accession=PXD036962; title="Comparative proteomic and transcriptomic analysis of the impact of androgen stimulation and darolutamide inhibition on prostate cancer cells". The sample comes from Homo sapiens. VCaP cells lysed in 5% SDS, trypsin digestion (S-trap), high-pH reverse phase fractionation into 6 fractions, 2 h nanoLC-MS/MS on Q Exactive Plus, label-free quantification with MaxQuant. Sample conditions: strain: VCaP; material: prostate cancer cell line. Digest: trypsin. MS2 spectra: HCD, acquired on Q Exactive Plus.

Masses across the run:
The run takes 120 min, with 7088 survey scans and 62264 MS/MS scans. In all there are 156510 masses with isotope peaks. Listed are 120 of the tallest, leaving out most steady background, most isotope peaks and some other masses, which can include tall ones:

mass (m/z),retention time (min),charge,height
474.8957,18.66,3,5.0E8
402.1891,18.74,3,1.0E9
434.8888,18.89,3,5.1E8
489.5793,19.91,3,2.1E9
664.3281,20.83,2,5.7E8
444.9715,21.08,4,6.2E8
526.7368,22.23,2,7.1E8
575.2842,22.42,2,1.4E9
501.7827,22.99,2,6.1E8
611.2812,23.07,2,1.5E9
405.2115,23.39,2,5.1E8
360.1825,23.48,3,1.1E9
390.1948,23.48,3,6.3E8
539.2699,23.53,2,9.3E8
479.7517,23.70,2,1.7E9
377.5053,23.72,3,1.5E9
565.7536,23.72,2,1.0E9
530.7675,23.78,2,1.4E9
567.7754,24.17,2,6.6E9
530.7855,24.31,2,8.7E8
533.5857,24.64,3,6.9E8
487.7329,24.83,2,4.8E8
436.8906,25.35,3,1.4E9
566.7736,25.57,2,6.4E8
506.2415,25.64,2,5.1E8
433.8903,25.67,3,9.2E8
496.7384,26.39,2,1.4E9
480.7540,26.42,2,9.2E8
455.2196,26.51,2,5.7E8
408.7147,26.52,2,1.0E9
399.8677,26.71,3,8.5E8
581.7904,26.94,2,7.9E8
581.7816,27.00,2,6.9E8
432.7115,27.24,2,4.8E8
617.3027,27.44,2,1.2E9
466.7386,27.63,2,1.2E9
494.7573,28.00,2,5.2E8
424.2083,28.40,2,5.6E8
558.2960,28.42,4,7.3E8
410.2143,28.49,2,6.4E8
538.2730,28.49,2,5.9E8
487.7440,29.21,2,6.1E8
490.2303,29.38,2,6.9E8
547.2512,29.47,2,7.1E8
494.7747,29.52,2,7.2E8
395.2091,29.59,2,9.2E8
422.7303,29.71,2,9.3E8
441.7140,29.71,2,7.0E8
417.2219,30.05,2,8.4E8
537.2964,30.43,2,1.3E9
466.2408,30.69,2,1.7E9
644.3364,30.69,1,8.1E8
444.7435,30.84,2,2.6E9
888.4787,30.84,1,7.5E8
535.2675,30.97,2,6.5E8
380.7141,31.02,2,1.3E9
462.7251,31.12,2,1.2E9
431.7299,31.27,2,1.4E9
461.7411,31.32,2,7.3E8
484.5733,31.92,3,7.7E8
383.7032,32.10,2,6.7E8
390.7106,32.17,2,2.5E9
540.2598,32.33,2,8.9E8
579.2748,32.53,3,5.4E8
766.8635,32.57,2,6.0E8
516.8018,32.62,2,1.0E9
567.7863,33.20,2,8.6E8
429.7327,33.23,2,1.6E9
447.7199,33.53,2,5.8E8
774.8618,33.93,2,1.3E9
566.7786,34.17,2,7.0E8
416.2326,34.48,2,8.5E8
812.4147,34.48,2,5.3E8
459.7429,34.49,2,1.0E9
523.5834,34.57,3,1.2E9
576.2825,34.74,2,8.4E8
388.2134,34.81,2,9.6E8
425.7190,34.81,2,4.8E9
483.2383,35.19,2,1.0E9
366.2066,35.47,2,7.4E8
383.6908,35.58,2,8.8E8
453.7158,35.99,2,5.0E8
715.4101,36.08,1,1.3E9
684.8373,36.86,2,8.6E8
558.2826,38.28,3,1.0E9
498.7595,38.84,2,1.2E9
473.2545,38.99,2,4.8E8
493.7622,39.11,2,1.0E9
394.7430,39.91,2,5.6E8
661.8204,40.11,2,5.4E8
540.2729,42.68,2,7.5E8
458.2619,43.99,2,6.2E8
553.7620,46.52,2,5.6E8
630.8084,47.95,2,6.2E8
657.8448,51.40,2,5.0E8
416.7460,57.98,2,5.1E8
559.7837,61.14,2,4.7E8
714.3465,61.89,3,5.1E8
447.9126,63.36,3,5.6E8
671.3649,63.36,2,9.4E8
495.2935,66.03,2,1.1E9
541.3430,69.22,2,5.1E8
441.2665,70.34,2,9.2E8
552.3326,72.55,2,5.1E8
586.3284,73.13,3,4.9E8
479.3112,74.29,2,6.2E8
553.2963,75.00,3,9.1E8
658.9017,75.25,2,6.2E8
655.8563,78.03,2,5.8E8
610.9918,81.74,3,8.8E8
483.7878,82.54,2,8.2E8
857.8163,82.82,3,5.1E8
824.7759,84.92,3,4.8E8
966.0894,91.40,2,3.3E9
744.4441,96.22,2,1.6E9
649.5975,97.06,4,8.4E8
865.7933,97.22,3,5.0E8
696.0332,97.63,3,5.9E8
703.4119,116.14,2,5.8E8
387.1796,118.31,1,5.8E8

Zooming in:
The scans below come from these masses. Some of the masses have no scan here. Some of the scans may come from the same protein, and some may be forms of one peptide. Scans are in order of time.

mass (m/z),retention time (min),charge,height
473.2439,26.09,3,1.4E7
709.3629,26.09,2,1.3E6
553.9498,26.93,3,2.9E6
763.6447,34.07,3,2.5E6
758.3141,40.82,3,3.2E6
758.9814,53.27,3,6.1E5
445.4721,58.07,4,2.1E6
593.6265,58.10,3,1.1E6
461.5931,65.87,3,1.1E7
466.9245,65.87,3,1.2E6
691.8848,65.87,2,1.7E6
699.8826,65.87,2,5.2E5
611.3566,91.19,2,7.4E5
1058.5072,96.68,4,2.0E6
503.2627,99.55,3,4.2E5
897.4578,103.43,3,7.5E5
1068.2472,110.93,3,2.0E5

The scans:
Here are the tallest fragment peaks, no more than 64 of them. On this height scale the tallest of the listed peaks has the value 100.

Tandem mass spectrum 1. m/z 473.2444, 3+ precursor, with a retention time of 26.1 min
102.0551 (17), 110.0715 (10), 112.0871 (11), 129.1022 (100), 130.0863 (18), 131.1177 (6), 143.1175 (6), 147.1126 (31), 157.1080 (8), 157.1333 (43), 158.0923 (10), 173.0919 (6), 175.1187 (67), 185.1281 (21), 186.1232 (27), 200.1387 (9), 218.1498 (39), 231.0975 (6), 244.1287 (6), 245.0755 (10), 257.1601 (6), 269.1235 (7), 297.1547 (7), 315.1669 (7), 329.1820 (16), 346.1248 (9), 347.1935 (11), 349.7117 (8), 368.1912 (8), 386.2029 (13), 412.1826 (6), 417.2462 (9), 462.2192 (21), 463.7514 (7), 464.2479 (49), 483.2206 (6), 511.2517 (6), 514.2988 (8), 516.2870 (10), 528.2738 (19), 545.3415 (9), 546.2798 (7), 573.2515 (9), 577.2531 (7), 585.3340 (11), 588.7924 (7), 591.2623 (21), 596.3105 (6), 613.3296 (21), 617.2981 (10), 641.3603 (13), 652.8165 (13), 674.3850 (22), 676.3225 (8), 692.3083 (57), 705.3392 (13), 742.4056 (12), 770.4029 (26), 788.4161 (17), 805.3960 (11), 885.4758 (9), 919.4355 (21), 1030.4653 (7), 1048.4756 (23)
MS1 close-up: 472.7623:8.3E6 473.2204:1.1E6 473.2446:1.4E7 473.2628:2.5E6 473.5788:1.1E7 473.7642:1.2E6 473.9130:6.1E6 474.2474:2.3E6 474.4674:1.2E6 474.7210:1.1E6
Call: LAGKENITEDEAK
Certainty: almost certain, 99%
Next best: none close
Source protein: BRO1 domain-containing protein BROX (BROX, Q5VW32)
Annotated peaks:
102.0551 17 immonium E
110.0715 10 ?
112.0871 11 ?
129.1022 100 y1-H2O
130.0863 18 y1-NH3
131.1177 6 ?
143.1175 6 ?
147.1126 31 y1
157.1080 8 ?
157.1333 43 a2
158.0923 10 ?
173.0919 6 ?
175.1187 67 ?
185.1281 21 b2
186.1232 27 ?
200.1387 9 y2-H2O
218.1498 39 y2
231.0975 6 ?
244.1287 6 ?
245.0755 10 ?
257.1601 6 int(AGK)
269.1235 7 ?
297.1547 7 int(GKE-H2O)
315.1669 7 int(GKE)
329.1820 16 y3-H2O
346.1248 9 int(TED)
347.1935 11 y3
349.7117 8 ?
368.1912 8 ?
386.2029 13 int(AGKE)
412.1826 6 ?
417.2462 9 ?
462.2192 21 y4
463.7514 7 ?
464.2479 49 ?
483.2206 6 ?
511.2517 6 ?
514.2988 8 ?
516.2870 10 ?
528.2738 19 ?
545.3415 9 ?
546.2798 7 ?
573.2515 9 y5-H2O
577.2531 7 ?
585.3340 11 a6
588.7924 7 y10++
591.2623 21 y5
596.3105 6 ?
613.3296 21 b6
617.2981 10 y11++
641.3603 13 ?
652.8165 13 y12++
674.3850 22 ?
676.3225 8 ?
692.3083 57 y6
705.3392 13 ?
742.4056 12 ?
770.4029 26 ?
788.4161 17 ?
805.3960 11 y7
885.4758 9 ?
919.4355 21 y8
1030.4653 7 y9-H2O
1048.4756 23 y9

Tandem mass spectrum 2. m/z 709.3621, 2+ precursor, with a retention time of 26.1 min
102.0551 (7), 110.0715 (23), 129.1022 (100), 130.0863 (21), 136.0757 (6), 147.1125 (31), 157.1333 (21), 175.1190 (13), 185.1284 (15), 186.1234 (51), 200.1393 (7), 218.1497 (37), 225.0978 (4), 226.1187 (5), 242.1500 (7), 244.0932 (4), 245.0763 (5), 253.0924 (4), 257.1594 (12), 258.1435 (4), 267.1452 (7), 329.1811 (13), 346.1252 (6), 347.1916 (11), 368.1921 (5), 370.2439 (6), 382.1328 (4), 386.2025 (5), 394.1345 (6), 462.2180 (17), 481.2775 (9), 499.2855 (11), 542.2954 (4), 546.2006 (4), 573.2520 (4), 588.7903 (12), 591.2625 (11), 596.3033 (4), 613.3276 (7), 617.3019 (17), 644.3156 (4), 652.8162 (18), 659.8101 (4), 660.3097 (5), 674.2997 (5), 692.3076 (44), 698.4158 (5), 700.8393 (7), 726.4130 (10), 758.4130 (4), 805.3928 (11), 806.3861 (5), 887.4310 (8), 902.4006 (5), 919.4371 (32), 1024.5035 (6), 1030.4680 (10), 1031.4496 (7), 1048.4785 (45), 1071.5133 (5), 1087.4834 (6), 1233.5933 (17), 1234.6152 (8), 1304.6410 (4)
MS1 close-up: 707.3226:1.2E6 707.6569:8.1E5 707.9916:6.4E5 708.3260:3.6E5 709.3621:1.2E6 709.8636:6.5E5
Same neutral mass as scan 1, in a different charge state and at about the same time. The peaks in common include scan 1's y5, y6, y7, y8, y9, y10++, y11++ and y12++.
Call: LAGKENITEDEAK
Certainty: almost certain, 99%
Next best: none close
Source protein: BRO1 domain-containing protein BROX (BROX, Q5VW32)
Annotated peaks:
102.0551 7 immonium E
110.0715 23 ?
129.1022 100 y1-H2O
130.0863 21 y1-NH3
136.0757 6 ?
147.1125 31 y1
157.1333 21 a2
175.1190 13 ?
185.1284 15 b2
186.1234 51 int(GK)
200.1393 7 y2-H2O
218.1497 37 y2
225.0978 4 ?
226.1187 5 ?
242.1500 7 b3
244.0932 4 int(EN)
245.0763 5 int(ED)
253.0924 4 ?
257.1594 12 int(AGK)
258.1435 4 int(KE)
267.1452 7 ?
329.1811 13 y3-H2O
346.1252 6 int(TED)
347.1916 11 y3
368.1921 5 ?
370.2439 6 b4
382.1328 4 ?
386.2025 5 int(AGKE)
394.1345 6 ?
462.2180 17 y4
481.2775 9 b5-H2O
499.2855 11 b5
542.2954 4 ?
546.2006 4 ?
573.2520 4 y5-H2O
588.7903 12 y10++
591.2625 11 y5
596.3033 4 b6-NH3
613.3276 7 b6
617.3019 17 y11++
644.3156 4 ?
652.8162 18 y12++
659.8101 4 ?
660.3097 5 ?
674.2997 5 y6-H2O
692.3076 44 y6
698.4158 5 a7
700.8393 7 ?
726.4130 10 b7
758.4130 4 ?
805.3928 11 y7
806.3861 5 ?
887.4310 8 ?
902.4006 5 y8-NH3
919.4371 32 y8
1024.5035 6 ?
1030.4680 10 y9-H2O
1031.4496 7 y9-NH3
1048.4785 45 y9
1071.5133 5 ?
1087.4834 6 ?
1233.5933 17 y11
1234.6152 8 ?
1304.6410 4 y12

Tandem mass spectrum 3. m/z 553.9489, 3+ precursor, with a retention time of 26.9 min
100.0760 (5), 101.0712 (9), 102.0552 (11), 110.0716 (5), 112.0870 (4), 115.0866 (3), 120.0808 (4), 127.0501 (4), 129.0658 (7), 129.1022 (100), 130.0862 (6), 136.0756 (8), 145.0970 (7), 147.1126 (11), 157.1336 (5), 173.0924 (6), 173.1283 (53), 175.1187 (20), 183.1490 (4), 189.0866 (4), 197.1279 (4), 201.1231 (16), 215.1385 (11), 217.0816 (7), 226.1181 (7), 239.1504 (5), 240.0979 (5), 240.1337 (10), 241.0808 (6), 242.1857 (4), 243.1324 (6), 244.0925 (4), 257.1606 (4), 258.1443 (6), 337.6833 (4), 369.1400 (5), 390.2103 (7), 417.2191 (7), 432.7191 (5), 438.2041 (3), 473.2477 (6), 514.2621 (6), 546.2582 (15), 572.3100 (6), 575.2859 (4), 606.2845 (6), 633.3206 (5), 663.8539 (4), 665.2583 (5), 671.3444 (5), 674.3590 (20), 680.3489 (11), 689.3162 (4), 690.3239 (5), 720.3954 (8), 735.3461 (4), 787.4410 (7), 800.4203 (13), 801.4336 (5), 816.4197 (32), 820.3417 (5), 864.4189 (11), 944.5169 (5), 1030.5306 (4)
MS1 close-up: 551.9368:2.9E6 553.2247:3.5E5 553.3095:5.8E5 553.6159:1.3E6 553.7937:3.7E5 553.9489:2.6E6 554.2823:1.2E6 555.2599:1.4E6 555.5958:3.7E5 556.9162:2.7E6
Call: GDKSELNEIKENQR
Certainty: almost certain, 99%
Next best: none close
Source protein: Peptidyl-prolyl cis-trans isomerase G (PPIG, Q13427)
Annotated peaks:
100.0760 5 ?
101.0712 9 immonium Q
102.0552 11 immonium E
110.0716 5 ?
112.0870 4 immonium R-NH3
115.0866 3 ?
120.0808 4 ?
127.0501 4 ?
129.0658 7 ?
129.1022 100 ?
130.0862 6 ?
136.0756 8 ?
145.0970 7 ?
147.1126 11 ?
157.1336 5 ?
173.0924 6 ?
173.1283 53 ?
175.1187 20 y1
183.1490 4 ?
189.0866 4 ?
197.1279 4 ?
201.1231 16 ?
215.1385 11 ?
217.0816 7 ?
226.1181 7 ?
239.1504 5 ?
240.0979 5 ?
240.1337 10 ?
241.0808 6 ?
242.1857 4 ?
243.1324 6 ?
244.0925 4 ?
257.1606 4 ?
258.1443 6 ?
337.6833 4 y5++
369.1400 5 ?
390.2103 7 ?
417.2191 7 y3
432.7191 5 ?
438.2041 3 ?
473.2477 6 ?
514.2621 6 ?
546.2582 15 y4
572.3100 6 y9++
575.2859 4 ?
606.2845 6 ?
633.3206 5 ?
663.8539 4 ?
665.2583 5 ?
671.3444 5 y11-H2O++
674.3590 20 y5
680.3489 11 y11++
689.3162 4 ?
690.3239 5 ?
720.3954 8 ?
735.3461 4 ?
787.4410 7 y6
800.4203 13 ?
801.4336 5 ?
816.4197 32 ?
820.3417 5 ?
864.4189 11 ?
944.5169 5 ?
1030.5306 4 y8

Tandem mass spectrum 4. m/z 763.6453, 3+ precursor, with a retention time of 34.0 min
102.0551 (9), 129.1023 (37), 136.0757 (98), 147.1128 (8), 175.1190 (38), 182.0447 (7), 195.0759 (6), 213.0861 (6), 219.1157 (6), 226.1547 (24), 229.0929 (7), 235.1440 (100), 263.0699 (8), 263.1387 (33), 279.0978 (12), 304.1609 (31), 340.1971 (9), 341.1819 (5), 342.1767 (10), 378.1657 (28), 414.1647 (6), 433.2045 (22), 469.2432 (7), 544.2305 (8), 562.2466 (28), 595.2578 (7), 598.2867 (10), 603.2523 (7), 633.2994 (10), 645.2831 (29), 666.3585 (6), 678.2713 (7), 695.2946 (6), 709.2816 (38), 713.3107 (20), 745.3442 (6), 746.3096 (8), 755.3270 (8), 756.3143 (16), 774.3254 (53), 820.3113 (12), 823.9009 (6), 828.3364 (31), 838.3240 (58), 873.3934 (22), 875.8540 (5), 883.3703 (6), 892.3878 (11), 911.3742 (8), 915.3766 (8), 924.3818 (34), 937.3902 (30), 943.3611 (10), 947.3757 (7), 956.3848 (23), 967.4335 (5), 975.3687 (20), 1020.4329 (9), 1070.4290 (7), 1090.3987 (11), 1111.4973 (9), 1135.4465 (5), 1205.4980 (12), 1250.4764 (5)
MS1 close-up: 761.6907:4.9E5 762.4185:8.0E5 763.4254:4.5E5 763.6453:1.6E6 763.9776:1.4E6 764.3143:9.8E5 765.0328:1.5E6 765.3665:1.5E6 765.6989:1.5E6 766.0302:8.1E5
Call: VYDPKNEEDDM(ox)VEM(ox)EEER
Certainty: almost certain, 99%
Next best: none close
Source protein: Nucleobindin-2 (NUCB2, P80303)
Annotated peaks:
102.0551 9 immonium E
129.1023 37 ?
136.0757 98 immonium Y
147.1128 8 ?
175.1190 38 y1
182.0447 7 ?
195.0759 6 ?
213.0861 6 int(DP)
219.1157 6 ?
226.1547 24 int(PK)
229.0929 7 ?
235.1440 100 a2
263.0699 8 int(DM(ox))
263.1387 33 b2
279.0978 12 int(YD)
304.1609 31 y2
340.1971 9 int(PKN)
341.1819 5 int(DPK)
342.1767 10 ?
378.1657 28 b3
414.1647 6 ?
433.2045 22 y3
469.2432 7 int(PKNE)
544.2305 8 y4-H2O
562.2466 28 y4
595.2578 7 ?
598.2867 10 int(PKNEE)
603.2523 7 b10++
633.2994 10 ?
645.2831 29 y5-CH4SO
666.3585 6 ?
678.2713 7 ?
695.2946 6 ?
709.2816 38 y5
713.3107 20 int(PKNEED)
745.3442 6 ?
746.3096 8 ?
755.3270 8 ?
756.3143 16 ?
774.3254 53 y6-CH4SO
820.3113 12 y6-H2O
823.9009 6 ?
828.3364 31 ?
838.3240 58 y6
873.3934 22 y7-CH4SO
875.8540 5 ?
883.3703 6 ?
892.3878 11 ?
911.3742 8 ?
915.3766 8 ?
924.3818 34 y15-CH4SO++
937.3902 30 y7
943.3611 10 ?
947.3757 7 y15-H2O++
956.3848 23 y15++
967.4335 5 ?
975.3687 20 ?
1020.4329 9 y8-CH4SO
1070.4290 7 ?
1090.3987 11 ?
1111.4973 9 ?
1135.4465 5 ?
1205.4980 12 b10
1250.4764 5 y10-CH4SO

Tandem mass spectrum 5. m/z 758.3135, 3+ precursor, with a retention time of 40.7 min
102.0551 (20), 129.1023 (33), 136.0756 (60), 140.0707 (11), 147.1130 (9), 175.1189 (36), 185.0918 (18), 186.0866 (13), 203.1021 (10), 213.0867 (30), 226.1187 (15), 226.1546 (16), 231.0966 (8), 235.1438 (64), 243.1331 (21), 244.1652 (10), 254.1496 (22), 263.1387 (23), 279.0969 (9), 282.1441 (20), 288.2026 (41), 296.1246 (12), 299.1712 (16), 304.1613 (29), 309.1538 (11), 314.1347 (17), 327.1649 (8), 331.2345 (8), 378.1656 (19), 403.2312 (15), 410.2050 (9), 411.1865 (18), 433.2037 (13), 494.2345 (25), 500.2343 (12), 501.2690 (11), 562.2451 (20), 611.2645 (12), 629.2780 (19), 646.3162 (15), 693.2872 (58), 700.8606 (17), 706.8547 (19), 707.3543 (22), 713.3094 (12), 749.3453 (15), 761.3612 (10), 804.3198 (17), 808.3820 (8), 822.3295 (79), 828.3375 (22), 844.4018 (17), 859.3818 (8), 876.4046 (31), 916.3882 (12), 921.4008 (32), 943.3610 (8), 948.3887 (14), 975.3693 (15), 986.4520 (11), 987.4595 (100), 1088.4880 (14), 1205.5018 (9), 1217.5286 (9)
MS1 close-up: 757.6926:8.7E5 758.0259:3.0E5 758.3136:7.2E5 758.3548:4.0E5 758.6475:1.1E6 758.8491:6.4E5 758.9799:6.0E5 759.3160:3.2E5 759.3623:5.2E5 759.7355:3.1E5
Compared with scan 4, the neutral mass is about 16.00 Da lighter. Recurring here: that scan's b2, b3, b10, y1, y2, y3 and y4. Shifted by that mass, divided by the ion's charge: scan 4's y5 to 693.29, y6 to 822.33, y7 to 921.40, y15++ to 948.39.
Call: VYDPKNEEDDM(ox)VEMEEER
Certainty: almost certain, 99%
Next best: none close
Source protein: Nucleobindin-2 (NUCB2, P80303)
Annotated peaks:
102.0551 20 immonium E
129.1023 33 ?
136.0756 60 immonium Y
140.0707 11 ?
147.1130 9 ?
175.1189 36 y1
185.0918 18 ?
186.0866 13 ?
203.1021 10 ?
213.0867 30 ?
226.1187 15 ?
226.1546 16 ?
231.0966 8 ?
235.1438 64 a2
243.1331 21 ?
244.1652 10 ?
254.1496 22 ?
263.1387 23 b2
279.0969 9 ?
282.1441 20 ?
288.2026 41 ?
296.1246 12 ?
299.1712 16 ?
304.1613 29 y2
309.1538 11 ?
314.1347 17 ?
327.1649 8 ?
331.2345 8 ?
378.1656 19 b3
403.2312 15 ?
410.2050 9 ?
411.1865 18 ?
433.2037 13 y3
494.2345 25 ?
500.2343 12 ?
501.2690 11 ?
562.2451 20 y4
611.2645 12 ?
629.2780 19 ?
646.3162 15 ?
693.2872 58 y5
700.8606 17 ?
706.8547 19 ?
707.3543 22 ?
713.3094 12 int(PKNEED)
749.3453 15 ?
761.3612 10 ?
804.3198 17 y6-H2O
808.3820 8 ?
822.3295 79 y6
828.3375 22 ?
844.4018 17 ?
859.3818 8 ?
876.4046 31 ?
916.3882 12 y15-CH4SO++
921.4008 32 y7
943.3610 8 ?
948.3887 14 y15++
975.3693 15 ?
986.4520 11 ?
987.4595 100 ?
1088.4880 14 ?
1205.5018 9 b10
1217.5286 9 ?

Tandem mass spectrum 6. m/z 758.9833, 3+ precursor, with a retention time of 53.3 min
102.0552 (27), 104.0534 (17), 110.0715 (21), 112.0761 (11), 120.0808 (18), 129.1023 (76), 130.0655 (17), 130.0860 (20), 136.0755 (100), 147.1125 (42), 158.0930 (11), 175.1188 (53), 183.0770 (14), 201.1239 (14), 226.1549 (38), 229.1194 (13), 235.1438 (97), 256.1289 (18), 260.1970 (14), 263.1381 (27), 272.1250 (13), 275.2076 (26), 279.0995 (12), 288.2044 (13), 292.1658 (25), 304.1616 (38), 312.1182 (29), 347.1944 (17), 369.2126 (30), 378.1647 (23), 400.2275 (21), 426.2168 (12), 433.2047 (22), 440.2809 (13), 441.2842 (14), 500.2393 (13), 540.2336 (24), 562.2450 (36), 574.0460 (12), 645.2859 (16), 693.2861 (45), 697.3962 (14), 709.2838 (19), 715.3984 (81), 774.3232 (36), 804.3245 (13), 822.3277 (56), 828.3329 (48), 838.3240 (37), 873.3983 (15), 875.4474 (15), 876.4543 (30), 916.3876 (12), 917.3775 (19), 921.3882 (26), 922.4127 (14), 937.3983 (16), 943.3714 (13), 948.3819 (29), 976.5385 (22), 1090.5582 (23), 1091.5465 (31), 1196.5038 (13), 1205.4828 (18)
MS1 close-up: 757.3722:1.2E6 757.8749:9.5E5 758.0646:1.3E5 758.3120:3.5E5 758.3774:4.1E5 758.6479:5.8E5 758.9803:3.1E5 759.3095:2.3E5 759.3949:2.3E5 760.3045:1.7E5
Call: VYDPKNEEDDM(ox)VEMEEER picked at isotope +2
Certainty: highly likely, 90%
Next best: VYDPKNEEDDMVEM(ox)EEER picked at isotope +2 (less likely, 5%)
The doubt is over which residue is modified.
Source protein: Nucleobindin-2 (NUCB2, P80303)
Annotated peaks (top candidate):
102.0552 27 immonium E
104.0534 17 immonium M
110.0715 21 ?
112.0761 11 ?
120.0808 18 ?
129.1023 76 ?
130.0655 17 ?
130.0860 20 ?
136.0755 100 immonium Y
147.1125 42 ?
158.0930 11 y1-NH3
175.1188 53 y1
183.0770 14 ?
201.1239 14 ?
226.1549 38 ?
229.1194 13 ?
235.1438 97 a2
256.1289 18 ?
260.1970 14 ?
263.1381 27 b2
272.1250 13 ?
275.2076 26 ?
279.0995 12 ?
288.2044 13 ?
292.1658 25 ?
304.1616 38 y2
312.1182 29 ?
347.1944 17 ?
369.2126 30 ?
378.1647 23 b3
400.2275 21 ?
426.2168 12 ?
433.2047 22 y3
440.2809 13 ?
441.2842 14 ?
500.2393 13 ?
540.2336 24 ?
562.2450 36 y4
574.0460 12 ?
645.2859 16 ?
693.2861 45 y5
697.3962 14 ?
709.2838 19 ?
715.3984 81 ?
774.3232 36 ?
804.3245 13 y6-H2O
822.3277 56 y6
828.3329 48 ?
838.3240 37 ?
873.3983 15 ?
875.4474 15 ?
876.4543 30 ?
916.3876 12 y15-CH4SO++
917.3775 19 ?
921.3882 26 y7
922.4127 14 ?
937.3983 16 ?
943.3714 13 ?
948.3819 29 y15++
976.5385 22 ?
1090.5582 23 ?
1091.5465 31 ?
1196.5038 13 ?
1205.4828 18 b10

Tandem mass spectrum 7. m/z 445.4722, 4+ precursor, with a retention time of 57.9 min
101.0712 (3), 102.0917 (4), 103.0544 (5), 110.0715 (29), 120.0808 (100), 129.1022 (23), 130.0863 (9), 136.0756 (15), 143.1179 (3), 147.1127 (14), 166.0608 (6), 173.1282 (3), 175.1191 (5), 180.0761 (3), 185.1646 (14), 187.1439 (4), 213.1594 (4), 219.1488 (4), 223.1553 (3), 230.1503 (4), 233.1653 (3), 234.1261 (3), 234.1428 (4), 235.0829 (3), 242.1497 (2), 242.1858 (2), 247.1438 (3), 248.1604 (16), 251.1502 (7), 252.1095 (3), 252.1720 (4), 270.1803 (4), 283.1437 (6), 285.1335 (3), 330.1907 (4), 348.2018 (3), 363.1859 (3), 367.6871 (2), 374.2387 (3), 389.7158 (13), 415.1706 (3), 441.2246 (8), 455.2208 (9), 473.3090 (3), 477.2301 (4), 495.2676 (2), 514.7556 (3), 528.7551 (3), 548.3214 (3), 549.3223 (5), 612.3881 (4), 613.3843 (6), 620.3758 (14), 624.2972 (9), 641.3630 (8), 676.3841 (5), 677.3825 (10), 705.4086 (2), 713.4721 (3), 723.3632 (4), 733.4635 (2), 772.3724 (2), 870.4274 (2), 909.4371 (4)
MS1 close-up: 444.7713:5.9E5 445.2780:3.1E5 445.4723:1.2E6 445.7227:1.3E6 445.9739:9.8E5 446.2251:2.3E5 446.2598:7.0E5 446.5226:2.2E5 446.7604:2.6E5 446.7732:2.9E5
Call: FYNHPLHFVFNDTK
Certainty: almost certain, 99%
Next best: none close
Source protein: Metal transporter CNNM3 (CNNM3, Q8NE01) (or a close relative)
Annotated peaks:
101.0712 3 ?
102.0917 4 ?
103.0544 5 ?
110.0715 29 immonium H
120.0808 100 immonium F
129.1022 23 y1-H2O
130.0863 9 y1-NH3
136.0756 15 immonium Y
143.1179 3 ?
147.1127 14 y1
166.0608 6 ?
173.1282 3 ?
175.1191 5 ?
180.0761 3 ?
185.1646 14 ?
187.1439 4 ?
213.1594 4 ?
219.1488 4 int(FV-CO)
223.1553 3 int(LH-CO)
230.1503 4 y2-H2O
233.1653 3 ?
234.1261 3 ?
234.1428 4 ?
235.0829 3 ?
242.1497 2 ?
242.1858 2 ?
247.1438 3 int(FV)
248.1604 16 y2
251.1502 7 int(LH)
252.1095 3 int(NH)
252.1720 4 ?
270.1803 4 ?
283.1437 6 a2
285.1335 3 int(HF)
330.1907 4 ?
348.2018 3 int(HPL)
363.1859 3 y3
367.6871 2 ?
374.2387 3 ?
389.7158 13 ?
415.1706 3 int(YNH)
441.2246 8 ?
455.2208 9 b7++
473.3090 3 ?
477.2301 4 y4
495.2676 2 int(PLHF)
514.7556 3 ?
528.7551 3 b8++
548.3214 3 ?
549.3223 5 ?
612.3881 4 ?
613.3843 6 ?
620.3758 14 ?
624.2972 9 y5
641.3630 8 ?
676.3841 5 ?
677.3825 10 ?
705.4086 2 ?
713.4721 3 ?
723.3632 4 y6
733.4635 2 ?
772.3724 2 b6
870.4274 2 y7
909.4371 4 b7

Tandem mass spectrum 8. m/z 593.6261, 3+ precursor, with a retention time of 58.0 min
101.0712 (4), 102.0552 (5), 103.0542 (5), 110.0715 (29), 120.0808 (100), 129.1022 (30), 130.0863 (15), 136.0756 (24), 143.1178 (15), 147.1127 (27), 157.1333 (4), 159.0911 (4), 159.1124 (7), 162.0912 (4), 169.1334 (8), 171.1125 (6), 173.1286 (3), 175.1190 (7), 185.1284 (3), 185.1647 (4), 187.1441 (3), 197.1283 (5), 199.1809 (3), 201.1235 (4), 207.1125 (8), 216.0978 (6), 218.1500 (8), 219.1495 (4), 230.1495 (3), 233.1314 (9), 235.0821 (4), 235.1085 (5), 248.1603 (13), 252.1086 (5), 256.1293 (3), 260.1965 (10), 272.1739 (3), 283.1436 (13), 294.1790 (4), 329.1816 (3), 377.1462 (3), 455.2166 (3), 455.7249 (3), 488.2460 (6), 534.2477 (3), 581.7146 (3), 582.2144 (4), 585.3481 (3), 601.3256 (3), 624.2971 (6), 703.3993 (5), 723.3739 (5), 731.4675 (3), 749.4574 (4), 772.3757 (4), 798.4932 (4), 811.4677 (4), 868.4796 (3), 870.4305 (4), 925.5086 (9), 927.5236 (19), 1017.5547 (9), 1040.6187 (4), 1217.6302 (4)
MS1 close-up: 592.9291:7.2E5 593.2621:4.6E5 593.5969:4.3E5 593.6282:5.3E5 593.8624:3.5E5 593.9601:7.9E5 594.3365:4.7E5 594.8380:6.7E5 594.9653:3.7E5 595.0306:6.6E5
The same neutral mass as scan 7, at another charge and at about the same time. Shared peaks include scan 7's b6, b7++, y1, y2, y5 and y7.
Call: FYNHPLHFVFNDTK
Certainty: almost certain, 99%
Next best: none close
Source protein: Metal transporter CNNM3 (CNNM3, Q8NE01) (or a close relative)
Annotated peaks:
101.0712 4 ?
102.0552 5 ?
103.0542 5 ?
110.0715 29 immonium H
120.0808 100 immonium F
129.1022 30 y1-H2O
130.0863 15 y1-NH3
136.0756 24 immonium Y
143.1178 15 ?
147.1127 27 y1
157.1333 4 ?
159.0911 4 ?
159.1124 7 ?
162.0912 4 ?
169.1334 8 ?
171.1125 6 ?
173.1286 3 ?
175.1190 7 ?
185.1284 3 ?
185.1647 4 ?
187.1441 3 ?
197.1283 5 ?
199.1809 3 ?
201.1235 4 ?
207.1125 8 ?
216.0978 6 ?
218.1500 8 ?
219.1495 4 ?
230.1495 3 y2-H2O
233.1314 9 ?
235.0821 4 ?
235.1085 5 ?
248.1603 13 y2
252.1086 5 int(NH)
256.1293 3 ?
260.1965 10 ?
272.1739 3 ?
283.1436 13 a2
294.1790 4 ?
329.1816 3 ?
377.1462 3 int(FND)
455.2166 3 b7++
455.7249 3 ?
488.2460 6 ?
534.2477 3 ?
581.7146 3 ?
582.2144 4 ?
585.3481 3 ?
601.3256 3 ?
624.2971 6 y5
703.3993 5 ?
723.3739 5 ?
731.4675 3 ?
749.4574 4 ?
772.3757 4 b6
798.4932 4 ?
811.4677 4 ?
868.4796 3 ?
870.4305 4 y7
925.5086 9 ?
927.5236 19 ?
1017.5547 9 ?
1040.6187 4 ?
1217.6302 4 y10

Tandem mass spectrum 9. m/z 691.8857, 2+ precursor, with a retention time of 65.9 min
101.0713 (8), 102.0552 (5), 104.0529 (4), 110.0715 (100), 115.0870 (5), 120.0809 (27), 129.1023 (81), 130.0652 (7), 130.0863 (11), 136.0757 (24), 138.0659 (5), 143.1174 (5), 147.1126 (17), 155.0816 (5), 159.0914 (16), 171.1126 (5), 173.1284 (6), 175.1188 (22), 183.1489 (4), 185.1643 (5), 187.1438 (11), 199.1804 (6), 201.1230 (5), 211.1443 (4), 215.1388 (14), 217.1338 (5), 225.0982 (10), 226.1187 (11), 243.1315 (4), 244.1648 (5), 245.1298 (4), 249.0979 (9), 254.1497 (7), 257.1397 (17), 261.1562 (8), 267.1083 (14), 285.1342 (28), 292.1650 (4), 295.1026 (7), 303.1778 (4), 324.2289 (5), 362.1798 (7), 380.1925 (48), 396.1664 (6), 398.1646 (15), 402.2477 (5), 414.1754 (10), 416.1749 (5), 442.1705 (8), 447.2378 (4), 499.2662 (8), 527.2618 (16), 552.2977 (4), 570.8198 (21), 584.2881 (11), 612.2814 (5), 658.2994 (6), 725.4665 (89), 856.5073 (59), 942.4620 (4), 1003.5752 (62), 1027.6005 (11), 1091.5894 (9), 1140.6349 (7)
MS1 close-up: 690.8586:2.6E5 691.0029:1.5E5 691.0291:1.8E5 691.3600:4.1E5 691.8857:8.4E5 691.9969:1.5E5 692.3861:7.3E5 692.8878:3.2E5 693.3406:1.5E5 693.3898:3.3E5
Call: IEHFMPLLVQR
Certainty: almost certain, 99%
Next best: none close
Source protein: AP-1 complex subunit mu-2 (AP1M2, Q9Y6Q5)
Annotated peaks:
101.0713 8 immonium Q
102.0552 5 immonium E
104.0529 4 immonium M
110.0715 100 immonium H
115.0870 5 ?
120.0809 27 immonium F
129.1023 81 ?
130.0652 7 ?
130.0863 11 ?
136.0757 24 ?
138.0659 5 ?
143.1174 5 ?
147.1126 17 ?
155.0816 5 ?
159.0914 16 ?
171.1126 5 ?
173.1284 6 ?
175.1188 22 y1
183.1489 4 int(PL-CO)
185.1643 5 ?
187.1438 11 ?
199.1804 6 ?
201.1230 5 ?
211.1443 4 int(PL)
215.1388 14 a2
217.1338 5 ?
225.0982 10 ?
226.1187 11 ?
243.1315 4 b2
244.1648 5 ?
245.1298 4 ?
249.0979 9 int(EH-H2O)
254.1497 7 ?
257.1397 17 int(HF-CO)
261.1562 8 ?
267.1083 14 int(EH)
285.1342 28 int(HF)
292.1650 4 ?
295.1026 7 ?
303.1778 4 y2
324.2289 5 int(PLL)
362.1798 7 b3-H2O
380.1925 48 b3
396.1664 6 int(EHF-H2O)
398.1646 15 ?
402.2477 5 y3
414.1754 10 int(EHF)
416.1749 5 int(HFM)
442.1705 8 ?
447.2378 4 ?
499.2662 8 a4
527.2618 16 b4
552.2977 4 ?
570.8198 21 y9++
584.2881 11 ?
612.2814 5 ?
658.2994 6 b5
725.4665 89 y6
856.5073 59 y7
942.4620 4 ?
1003.5752 62 y8
1027.6005 11 ?
1091.5894 9 ?
1140.6349 7 y9

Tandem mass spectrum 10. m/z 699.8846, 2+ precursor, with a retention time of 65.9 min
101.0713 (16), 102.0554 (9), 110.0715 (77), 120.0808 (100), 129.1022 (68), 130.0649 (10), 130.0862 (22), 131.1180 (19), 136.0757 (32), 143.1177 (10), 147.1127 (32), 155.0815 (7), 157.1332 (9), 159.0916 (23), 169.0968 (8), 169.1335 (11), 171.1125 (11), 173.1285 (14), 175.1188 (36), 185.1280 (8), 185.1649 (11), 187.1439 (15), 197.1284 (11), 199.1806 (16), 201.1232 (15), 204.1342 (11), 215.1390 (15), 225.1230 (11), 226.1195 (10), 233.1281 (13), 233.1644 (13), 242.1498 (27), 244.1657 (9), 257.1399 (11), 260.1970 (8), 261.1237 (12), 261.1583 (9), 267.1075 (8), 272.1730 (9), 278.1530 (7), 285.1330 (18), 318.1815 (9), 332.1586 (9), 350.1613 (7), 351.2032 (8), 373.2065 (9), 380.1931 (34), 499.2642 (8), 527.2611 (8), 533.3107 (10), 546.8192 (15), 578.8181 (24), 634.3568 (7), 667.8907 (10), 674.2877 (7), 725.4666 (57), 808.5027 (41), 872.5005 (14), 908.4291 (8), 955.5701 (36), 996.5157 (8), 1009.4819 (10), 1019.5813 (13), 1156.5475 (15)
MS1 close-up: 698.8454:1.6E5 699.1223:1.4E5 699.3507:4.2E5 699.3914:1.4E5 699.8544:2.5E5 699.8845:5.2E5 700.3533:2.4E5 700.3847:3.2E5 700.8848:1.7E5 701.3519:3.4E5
Compared with scan 9, this peptide measures about 16.00 Da heavier. Recurring here: that scan's b3, b4, y1 and y6. Moved by the same mass, divided by the ion's charge: that scan's y7 to 872.50, y9++ to 578.82.
Call: IEHFM(ox)PLLVQR
Certainty: almost certain, 99%
Next best: none close
Source protein: AP-1 complex subunit mu-2 (AP1M2, Q9Y6Q5)
Annotated peaks:
101.0713 16 immonium Q
102.0554 9 immonium E
110.0715 77 immonium H
120.0808 100 immonium F
129.1022 68 ?
130.0649 10 ?
130.0862 22 ?
131.1180 19 ?
136.0757 32 ?
143.1177 10 ?
147.1127 32 ?
155.0815 7 ?
157.1332 9 ?
159.0916 23 ?
169.0968 8 ?
169.1335 11 ?
171.1125 11 ?
173.1285 14 ?
175.1188 36 y1
185.1280 8 ?
185.1649 11 ?
187.1439 15 ?
197.1284 11 ?
199.1806 16 ?
201.1232 15 ?
204.1342 11 ?
215.1390 15 a2
225.1230 11 b2-H2O
226.1195 10 ?
233.1281 13 ?
233.1644 13 ?
242.1498 27 ?
244.1657 9 ?
257.1399 11 ?
260.1970 8 ?
261.1237 12 ?
261.1583 9 ?
267.1075 8 ?
272.1730 9 ?
278.1530 7 ?
285.1330 18 ?
318.1815 9 ?
332.1586 9 ?
350.1613 7 ?
351.2032 8 ?
373.2065 9 ?
380.1931 34 b3
499.2642 8 b8++
527.2611 8 b4
533.3107 10 ?
546.8192 15 y9-CH4SO++
578.8181 24 y9++
634.3568 7 ?
667.8907 10 ?
674.2877 7 ?
725.4666 57 y6
808.5027 41 y7-CH4SO
872.5005 14 y7
908.4291 8 ?
955.5701 36 y8-CH4SO
996.5157 8 ?
1009.4819 10 ?
1019.5813 13 ?
1156.5475 15 ?

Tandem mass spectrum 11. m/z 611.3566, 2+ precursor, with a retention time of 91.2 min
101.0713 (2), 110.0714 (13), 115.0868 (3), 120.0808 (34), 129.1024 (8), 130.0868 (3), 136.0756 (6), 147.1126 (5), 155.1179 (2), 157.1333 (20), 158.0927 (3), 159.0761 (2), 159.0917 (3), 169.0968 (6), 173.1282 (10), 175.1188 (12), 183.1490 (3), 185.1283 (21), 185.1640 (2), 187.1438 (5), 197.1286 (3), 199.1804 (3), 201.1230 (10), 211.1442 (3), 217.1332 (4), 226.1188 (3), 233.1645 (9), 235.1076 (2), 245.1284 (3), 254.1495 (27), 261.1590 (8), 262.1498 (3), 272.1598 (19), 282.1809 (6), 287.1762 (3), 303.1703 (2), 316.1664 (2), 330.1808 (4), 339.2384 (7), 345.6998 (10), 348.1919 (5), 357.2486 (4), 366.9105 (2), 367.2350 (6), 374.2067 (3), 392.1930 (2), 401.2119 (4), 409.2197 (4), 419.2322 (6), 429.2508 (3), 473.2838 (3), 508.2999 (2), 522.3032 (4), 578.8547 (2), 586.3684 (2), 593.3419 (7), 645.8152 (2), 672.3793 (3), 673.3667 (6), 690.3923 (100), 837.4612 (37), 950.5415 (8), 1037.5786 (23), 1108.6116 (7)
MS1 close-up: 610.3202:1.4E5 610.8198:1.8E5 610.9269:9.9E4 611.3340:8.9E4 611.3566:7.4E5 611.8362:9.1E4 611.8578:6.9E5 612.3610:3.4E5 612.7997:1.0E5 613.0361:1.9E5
Call: LASLFPALFSR
Certainty: almost certain, 99%
Next best: none close
Source protein: Multiple inositol polyphosphate phosphatase 1 (MINPP1, Q9UNW1)
Annotated peaks:
101.0713 2 ?
110.0714 13 ?
115.0868 3 ?
120.0808 34 immonium F
129.1024 8 ?
130.0868 3 ?
136.0756 6 ?
147.1126 5 ?
155.1179 2 ?
157.1333 20 a2
158.0927 3 y1-NH3
159.0761 2 int(AS)
159.0917 3 ?
169.0968 6 int(PA)
173.1282 10 int(SL-CO)
175.1188 12 y1
183.1490 3 ?
185.1283 21 b2
185.1640 2 ?
187.1438 5 ?
197.1286 3 ?
199.1804 3 ?
201.1230 10 int(SL)
211.1442 3 ?
217.1332 4 int(FP-CO)
226.1188 3 ?
233.1645 9 int(LF-CO)
235.1076 2 int(FS)
245.1284 3 int(FP)
254.1495 27 b3-H2O
261.1590 8 int(LF)
262.1498 3 y2
272.1598 19 b3
282.1809 6 int(PAL)
287.1762 3 ?
303.1703 2 ?
316.1664 2 int(FPA)
330.1808 4 int(SLF-H2O)
339.2384 7 ?
345.6998 10 y6++
348.1919 5 int(SLF)
357.2486 4 ?
366.9105 2 ?
367.2350 6 b4-H2O
374.2067 3 ?
392.1930 2 y3-NH3
401.2119 4 ?
409.2197 4 y3
419.2322 6 y7++
429.2508 3 int(LFPA)
473.2838 3 ?
508.2999 2 ?
522.3032 4 y4
578.8547 2 ?
586.3684 2 ?
593.3419 7 y5
645.8152 2 ?
672.3793 3 y6-H2O
673.3667 6 y6-NH3
690.3923 100 y6
837.4612 37 y7
950.5415 8 y8
1037.5786 23 y9
1108.6116 7 y10

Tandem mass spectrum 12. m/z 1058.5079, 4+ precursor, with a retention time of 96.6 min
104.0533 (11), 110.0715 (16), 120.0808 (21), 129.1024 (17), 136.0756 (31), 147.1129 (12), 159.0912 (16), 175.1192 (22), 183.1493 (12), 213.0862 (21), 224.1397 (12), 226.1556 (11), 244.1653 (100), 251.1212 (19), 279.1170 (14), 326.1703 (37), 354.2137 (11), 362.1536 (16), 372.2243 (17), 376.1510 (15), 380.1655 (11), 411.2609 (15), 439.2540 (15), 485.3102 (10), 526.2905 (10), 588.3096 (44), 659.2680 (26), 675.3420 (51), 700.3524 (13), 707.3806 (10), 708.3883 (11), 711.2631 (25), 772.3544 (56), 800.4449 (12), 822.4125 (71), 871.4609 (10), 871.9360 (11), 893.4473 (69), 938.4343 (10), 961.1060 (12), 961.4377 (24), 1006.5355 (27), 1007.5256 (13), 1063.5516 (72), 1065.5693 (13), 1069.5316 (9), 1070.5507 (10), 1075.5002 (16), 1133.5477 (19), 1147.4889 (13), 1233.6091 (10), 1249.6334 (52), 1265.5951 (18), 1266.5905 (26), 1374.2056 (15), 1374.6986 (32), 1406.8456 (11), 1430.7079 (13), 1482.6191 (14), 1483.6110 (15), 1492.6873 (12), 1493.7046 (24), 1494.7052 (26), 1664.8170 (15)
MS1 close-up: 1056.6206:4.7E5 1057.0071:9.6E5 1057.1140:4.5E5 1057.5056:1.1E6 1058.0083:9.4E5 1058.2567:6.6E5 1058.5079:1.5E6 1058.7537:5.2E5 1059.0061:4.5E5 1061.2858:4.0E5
Call: IPDLSMDPYDGYDPSVLSHVLEGHGDAVWGLAFSPTSQR picked at isotope +2
Certainty: highly likely, 90%
Next best: none close
Source protein: Striatin-4 (STRN4, Q9NRL3)
Annotated peaks:
104.0533 11 immonium M
110.0715 16 immonium H
120.0808 21 immonium F
129.1024 17 ?
136.0756 31 immonium Y
147.1129 12 ?
159.0912 16 immonium W
175.1192 22 y1
183.1493 12 a2
213.0862 21 int(PD)
224.1397 12 ?
226.1556 11 ?
244.1653 100 ?
251.1212 19 ?
279.1170 14 ?
326.1703 37 b3
354.2137 11 ?
362.1536 16 ?
372.2243 17 ?
376.1510 15 int(DPY)
380.1655 11 ?
411.2609 15 a4
439.2540 15 b4
485.3102 10 ?
526.2905 10 b5
588.3096 44 y5
659.2680 26 int(PDLSMD)
675.3420 51 y6
700.3524 13 ?
707.3806 10 ?
708.3883 11 ?
711.2631 25 int(PYDGYD)
772.3544 56 b7
800.4449 12 ?
822.4125 71 y7
871.4609 10 ?
871.9360 11 ?
893.4473 69 y8
938.4343 10 ?
961.1060 12 b27+++
961.4377 24 b27+++ iso1
1006.5355 27 y9
1007.5256 13 ?
1063.5516 72 y10
1065.5693 13 ?
1069.5316 9 ?
1070.5507 10 ?
1075.5002 16 ?
1133.5477 19 ?
1147.4889 13 b10
1233.6091 10 ?
1249.6334 52 y11
1265.5951 18 ?
1266.5905 26 ?
1374.2056 15 y26++
1374.6986 32 y26++ iso1
1406.8456 11 ?
1430.7079 13 ?
1482.6191 14 b13
1483.6110 15 b13 iso1
1492.6873 12 ?
1493.7046 24 ?
1494.7052 26 ?
1664.8170 15 ?

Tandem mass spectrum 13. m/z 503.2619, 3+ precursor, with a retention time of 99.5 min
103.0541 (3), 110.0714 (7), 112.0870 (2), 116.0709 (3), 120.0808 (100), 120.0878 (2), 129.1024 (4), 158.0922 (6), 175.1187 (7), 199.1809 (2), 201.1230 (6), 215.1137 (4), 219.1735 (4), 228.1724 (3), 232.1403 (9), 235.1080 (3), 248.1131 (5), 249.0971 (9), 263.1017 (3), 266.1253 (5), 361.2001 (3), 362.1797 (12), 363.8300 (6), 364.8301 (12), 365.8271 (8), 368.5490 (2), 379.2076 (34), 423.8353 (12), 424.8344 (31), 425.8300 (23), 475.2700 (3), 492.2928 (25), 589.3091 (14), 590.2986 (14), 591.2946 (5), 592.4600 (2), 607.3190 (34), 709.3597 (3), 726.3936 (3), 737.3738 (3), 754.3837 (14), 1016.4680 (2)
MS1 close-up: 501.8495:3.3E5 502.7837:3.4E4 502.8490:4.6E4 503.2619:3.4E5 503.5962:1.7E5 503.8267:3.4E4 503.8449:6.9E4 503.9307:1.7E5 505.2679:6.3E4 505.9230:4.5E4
Call: QHLLDFFDIFGR
Certainty: almost certain, 99%
Next best: none close
Source protein: Hamartin (TSC1, Q92574)
Annotated peaks:
103.0541 3 ?
110.0714 7 immonium H
112.0870 2 immonium R-NH3
116.0709 3 ?
120.0808 100 immonium F
120.0878 2 ?
129.1024 4 ?
158.0922 6 y1-NH3
175.1187 7 y1
199.1809 2 ?
201.1230 6 ?
215.1137 4 y2-NH3
219.1735 4 ?
228.1724 3 ?
232.1403 9 y2
235.1080 3 int(DF-CO)
248.1131 5 b2-H2O
249.0971 9 b2-NH3
263.1017 3 int(DF)
266.1253 5 b2
361.2001 3 b3-H2O
362.1797 12 b3-NH3
363.8300 6 ?
364.8301 12 ?
365.8271 8 ?
368.5490 2 ?
379.2076 34 b3
423.8353 12 ?
424.8344 31 ?
425.8300 23 ?
475.2700 3 b4-NH3
492.2928 25 b4
589.3091 14 b5-H2O
590.2986 14 b5-NH3
591.2946 5 ?
592.4600 2 ?
607.3190 34 b5
709.3597 3 ?
726.3936 3 a6
737.3738 3 ?
754.3837 14 b6
1016.4680 2 ?

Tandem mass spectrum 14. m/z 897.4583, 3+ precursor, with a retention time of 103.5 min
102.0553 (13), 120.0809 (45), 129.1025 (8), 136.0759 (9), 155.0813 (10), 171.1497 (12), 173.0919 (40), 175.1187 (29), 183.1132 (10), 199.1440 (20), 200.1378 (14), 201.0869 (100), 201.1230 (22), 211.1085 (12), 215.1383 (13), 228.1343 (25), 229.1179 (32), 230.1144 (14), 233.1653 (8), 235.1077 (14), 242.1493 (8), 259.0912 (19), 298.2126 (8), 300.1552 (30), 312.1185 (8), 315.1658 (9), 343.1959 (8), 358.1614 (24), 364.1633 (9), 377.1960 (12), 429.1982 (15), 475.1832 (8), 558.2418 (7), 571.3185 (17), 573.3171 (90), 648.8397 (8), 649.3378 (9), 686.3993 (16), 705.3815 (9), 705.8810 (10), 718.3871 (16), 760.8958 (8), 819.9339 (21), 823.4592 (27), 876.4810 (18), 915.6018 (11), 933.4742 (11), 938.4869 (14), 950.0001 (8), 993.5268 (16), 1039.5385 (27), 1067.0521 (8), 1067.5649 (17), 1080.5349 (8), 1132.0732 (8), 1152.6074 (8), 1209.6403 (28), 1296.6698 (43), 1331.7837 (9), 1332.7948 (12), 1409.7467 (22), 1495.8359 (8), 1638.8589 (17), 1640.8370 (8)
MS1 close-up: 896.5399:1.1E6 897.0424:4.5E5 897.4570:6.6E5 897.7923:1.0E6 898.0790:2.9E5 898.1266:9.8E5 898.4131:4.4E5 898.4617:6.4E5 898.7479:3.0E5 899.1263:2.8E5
Call: AEVEEFSFITQLSGLTDHLPVAMR
Certainty: almost certain, 99%
Next best: none close
Source protein: Sphingomyelin phosphodiesterase 3 (SMPD3, Q9NY59)
Annotated peaks:
102.0553 13 immonium E
120.0809 45 immonium F
129.1025 8 ?
136.0759 9 ?
155.0813 10 ?
171.1497 12 ?
173.0919 40 a2
175.1187 29 y1
183.1132 10 int(LS-H2O)
199.1440 20 ?
200.1378 14 ?
201.0869 100 b2
201.1230 22 int(LS)
211.1085 12 int(EV-H2O)
215.1383 13 int(IT)
228.1343 25 ?
229.1179 32 int(EV)
230.1144 14 int(TQ)
233.1653 8 ?
235.1077 14 int(FS)
242.1493 8 int(QL)
259.0912 19 int(EE)
298.2126 8 ?
300.1552 30 b3
312.1185 8 ?
315.1658 9 ?
343.1959 8 int(ITQ)
358.1614 24 int(EVE)
364.1633 9 ?
377.1960 12 y3
429.1982 15 b4
475.1832 8 ?
558.2418 7 b5
571.3185 17 ?
573.3171 90 y5
648.8397 8 y12++
649.3378 9 y12++ iso1
686.3993 16 y6
705.3815 9 y13++
705.8810 10 y13++ iso1
718.3871 16 ?
760.8958 8 y14-NH3++
819.9339 21 y15++
823.4592 27 y7
876.4810 18 y16++
915.6018 11 ?
933.4742 11 ?
938.4869 14 y8
950.0001 8 ?
993.5268 16 y18++
1039.5385 27 y9
1067.0521 8 y19++
1067.5649 17 ?
1080.5349 8 ?
1132.0732 8 ?
1152.6074 8 ?
1209.6403 28 y11
1296.6698 43 y12
1331.7837 9 ?
1332.7948 12 ?
1409.7467 22 y13
1495.8359 8 ?
1638.8589 17 y15
1640.8370 8 ?

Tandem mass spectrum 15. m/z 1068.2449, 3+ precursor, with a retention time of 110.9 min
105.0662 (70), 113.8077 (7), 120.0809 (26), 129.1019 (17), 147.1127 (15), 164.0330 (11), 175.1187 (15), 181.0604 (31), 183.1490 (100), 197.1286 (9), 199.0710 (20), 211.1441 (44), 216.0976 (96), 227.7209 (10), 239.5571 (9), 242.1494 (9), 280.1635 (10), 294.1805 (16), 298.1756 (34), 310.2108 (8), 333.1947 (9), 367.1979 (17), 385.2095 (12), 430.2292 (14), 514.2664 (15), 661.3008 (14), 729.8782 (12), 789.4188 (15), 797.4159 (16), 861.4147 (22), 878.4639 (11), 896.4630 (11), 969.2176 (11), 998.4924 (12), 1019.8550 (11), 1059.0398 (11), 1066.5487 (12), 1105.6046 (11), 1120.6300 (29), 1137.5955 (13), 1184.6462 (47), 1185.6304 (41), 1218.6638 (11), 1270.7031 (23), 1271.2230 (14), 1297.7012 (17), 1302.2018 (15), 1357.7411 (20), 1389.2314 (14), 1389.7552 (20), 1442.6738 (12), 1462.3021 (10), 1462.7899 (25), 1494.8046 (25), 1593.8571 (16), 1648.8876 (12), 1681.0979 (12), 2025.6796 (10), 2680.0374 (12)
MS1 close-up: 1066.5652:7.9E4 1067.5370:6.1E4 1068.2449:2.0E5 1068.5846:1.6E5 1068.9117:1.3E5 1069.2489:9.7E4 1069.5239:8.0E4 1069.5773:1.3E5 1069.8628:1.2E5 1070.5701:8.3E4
Call: SQPISSPVILQFGHAETLLPLLSLM(ox)GYFK
Certainty: highly likely, 90%
Next best: none close
Source protein: Multiple inositol polyphosphate phosphatase 1 (MINPP1, Q9UNW1)
Annotated peaks:
105.0662 70 ?
113.8077 7 ?
120.0809 26 immonium F
129.1019 17 y1-H2O
147.1127 15 y1
164.0330 11 ?
175.1187 15 ?
181.0604 31 ?
183.1490 100 ?
197.1286 9 ?
199.0710 20 b2-NH3
211.1441 44 ?
216.0976 96 b2
227.7209 10 ?
239.5571 9 ?
242.1494 9 ?
280.1635 10 int(PIS-H2O)
294.1805 16 y2
298.1756 34 int(PIS)
310.2108 8 int(PVI)
333.1947 9 ?
367.1979 17 ?
385.2095 12 int(PISS)
430.2292 14 ?
514.2664 15 y4
661.3008 14 y5
729.8782 12 ?
789.4188 15 ?
797.4159 16 y7-CH4SO
861.4147 22 y7
878.4639 11 ?
896.4630 11 ?
969.2176 11 ?
998.4924 12 ?
1019.8550 11 ?
1059.0398 11 ?
1066.5487 12 ?
1105.6046 11 ?
1120.6300 29 ?
1137.5955 13 ?
1184.6462 47 y10
1185.6304 41 ?
1218.6638 11 ?
1270.7031 23 ?
1271.2230 14 ?
1297.7012 17 b12
1302.2018 15 y23++
1357.7411 20 ?
1389.2314 14 y25++
1389.7552 20 ?
1442.6738 12 ?
1462.3021 10 ?
1462.7899 25 ?
1494.8046 25 ?
1593.8571 16 ?
1648.8876 12 ?
1681.0979 12 ?
2025.6796 10 ?
2680.0374 12 ?

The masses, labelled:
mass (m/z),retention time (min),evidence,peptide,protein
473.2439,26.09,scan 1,LAGKENITEDEAK,BROX
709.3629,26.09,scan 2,LAGKENITEDEAK,BROX
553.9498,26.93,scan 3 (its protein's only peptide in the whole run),GDKSELNEIKENQR,PPIG (rests on one peptide)
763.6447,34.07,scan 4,VYDPKNEEDDM(ox)VEM(ox)EEER,NUCB2
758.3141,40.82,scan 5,VYDPKNEEDDM(ox)VEMEEER,NUCB2
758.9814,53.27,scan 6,VYDPKNEEDDM(ox)VEMEEER picked at isotope +2 (site uncertain),NUCB2
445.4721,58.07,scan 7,FYNHPLHFVFNDTK,CNNM3 (or a close relative)
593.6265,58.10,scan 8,FYNHPLHFVFNDTK,CNNM3 (or a close relative)
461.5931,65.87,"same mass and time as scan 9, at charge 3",IEHFMPLLVQR,AP1M2
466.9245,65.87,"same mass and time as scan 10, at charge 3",IEHFM(ox)PLLVQR,AP1M2
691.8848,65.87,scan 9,IEHFMPLLVQR,AP1M2
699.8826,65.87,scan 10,IEHFM(ox)PLLVQR,AP1M2
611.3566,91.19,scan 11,LASLFPALFSR,MINPP1
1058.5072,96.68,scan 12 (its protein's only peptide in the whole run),IPDLSMDPYDGYDPSVLSHVLEGHGDAVWGLAFSPTSQR picked at isotope +2,STRN4 (rests on one peptide)
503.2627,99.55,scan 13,QHLLDFFDIFGR,TSC1
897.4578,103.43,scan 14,AEVEEFSFITQLSGLTDHLPVAMR,SMPD3
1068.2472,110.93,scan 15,SQPISSPVILQFGHAETLLPLLSLM(ox)GYFK,MINPP1

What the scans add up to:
- Scans 11 and 15: 2 peptides of Multiple inositol polyphosphate phosphatase 1 (MINPP1, Q9UNW1). These scans cover residues 161-171 and 357-385 of its 487 residues.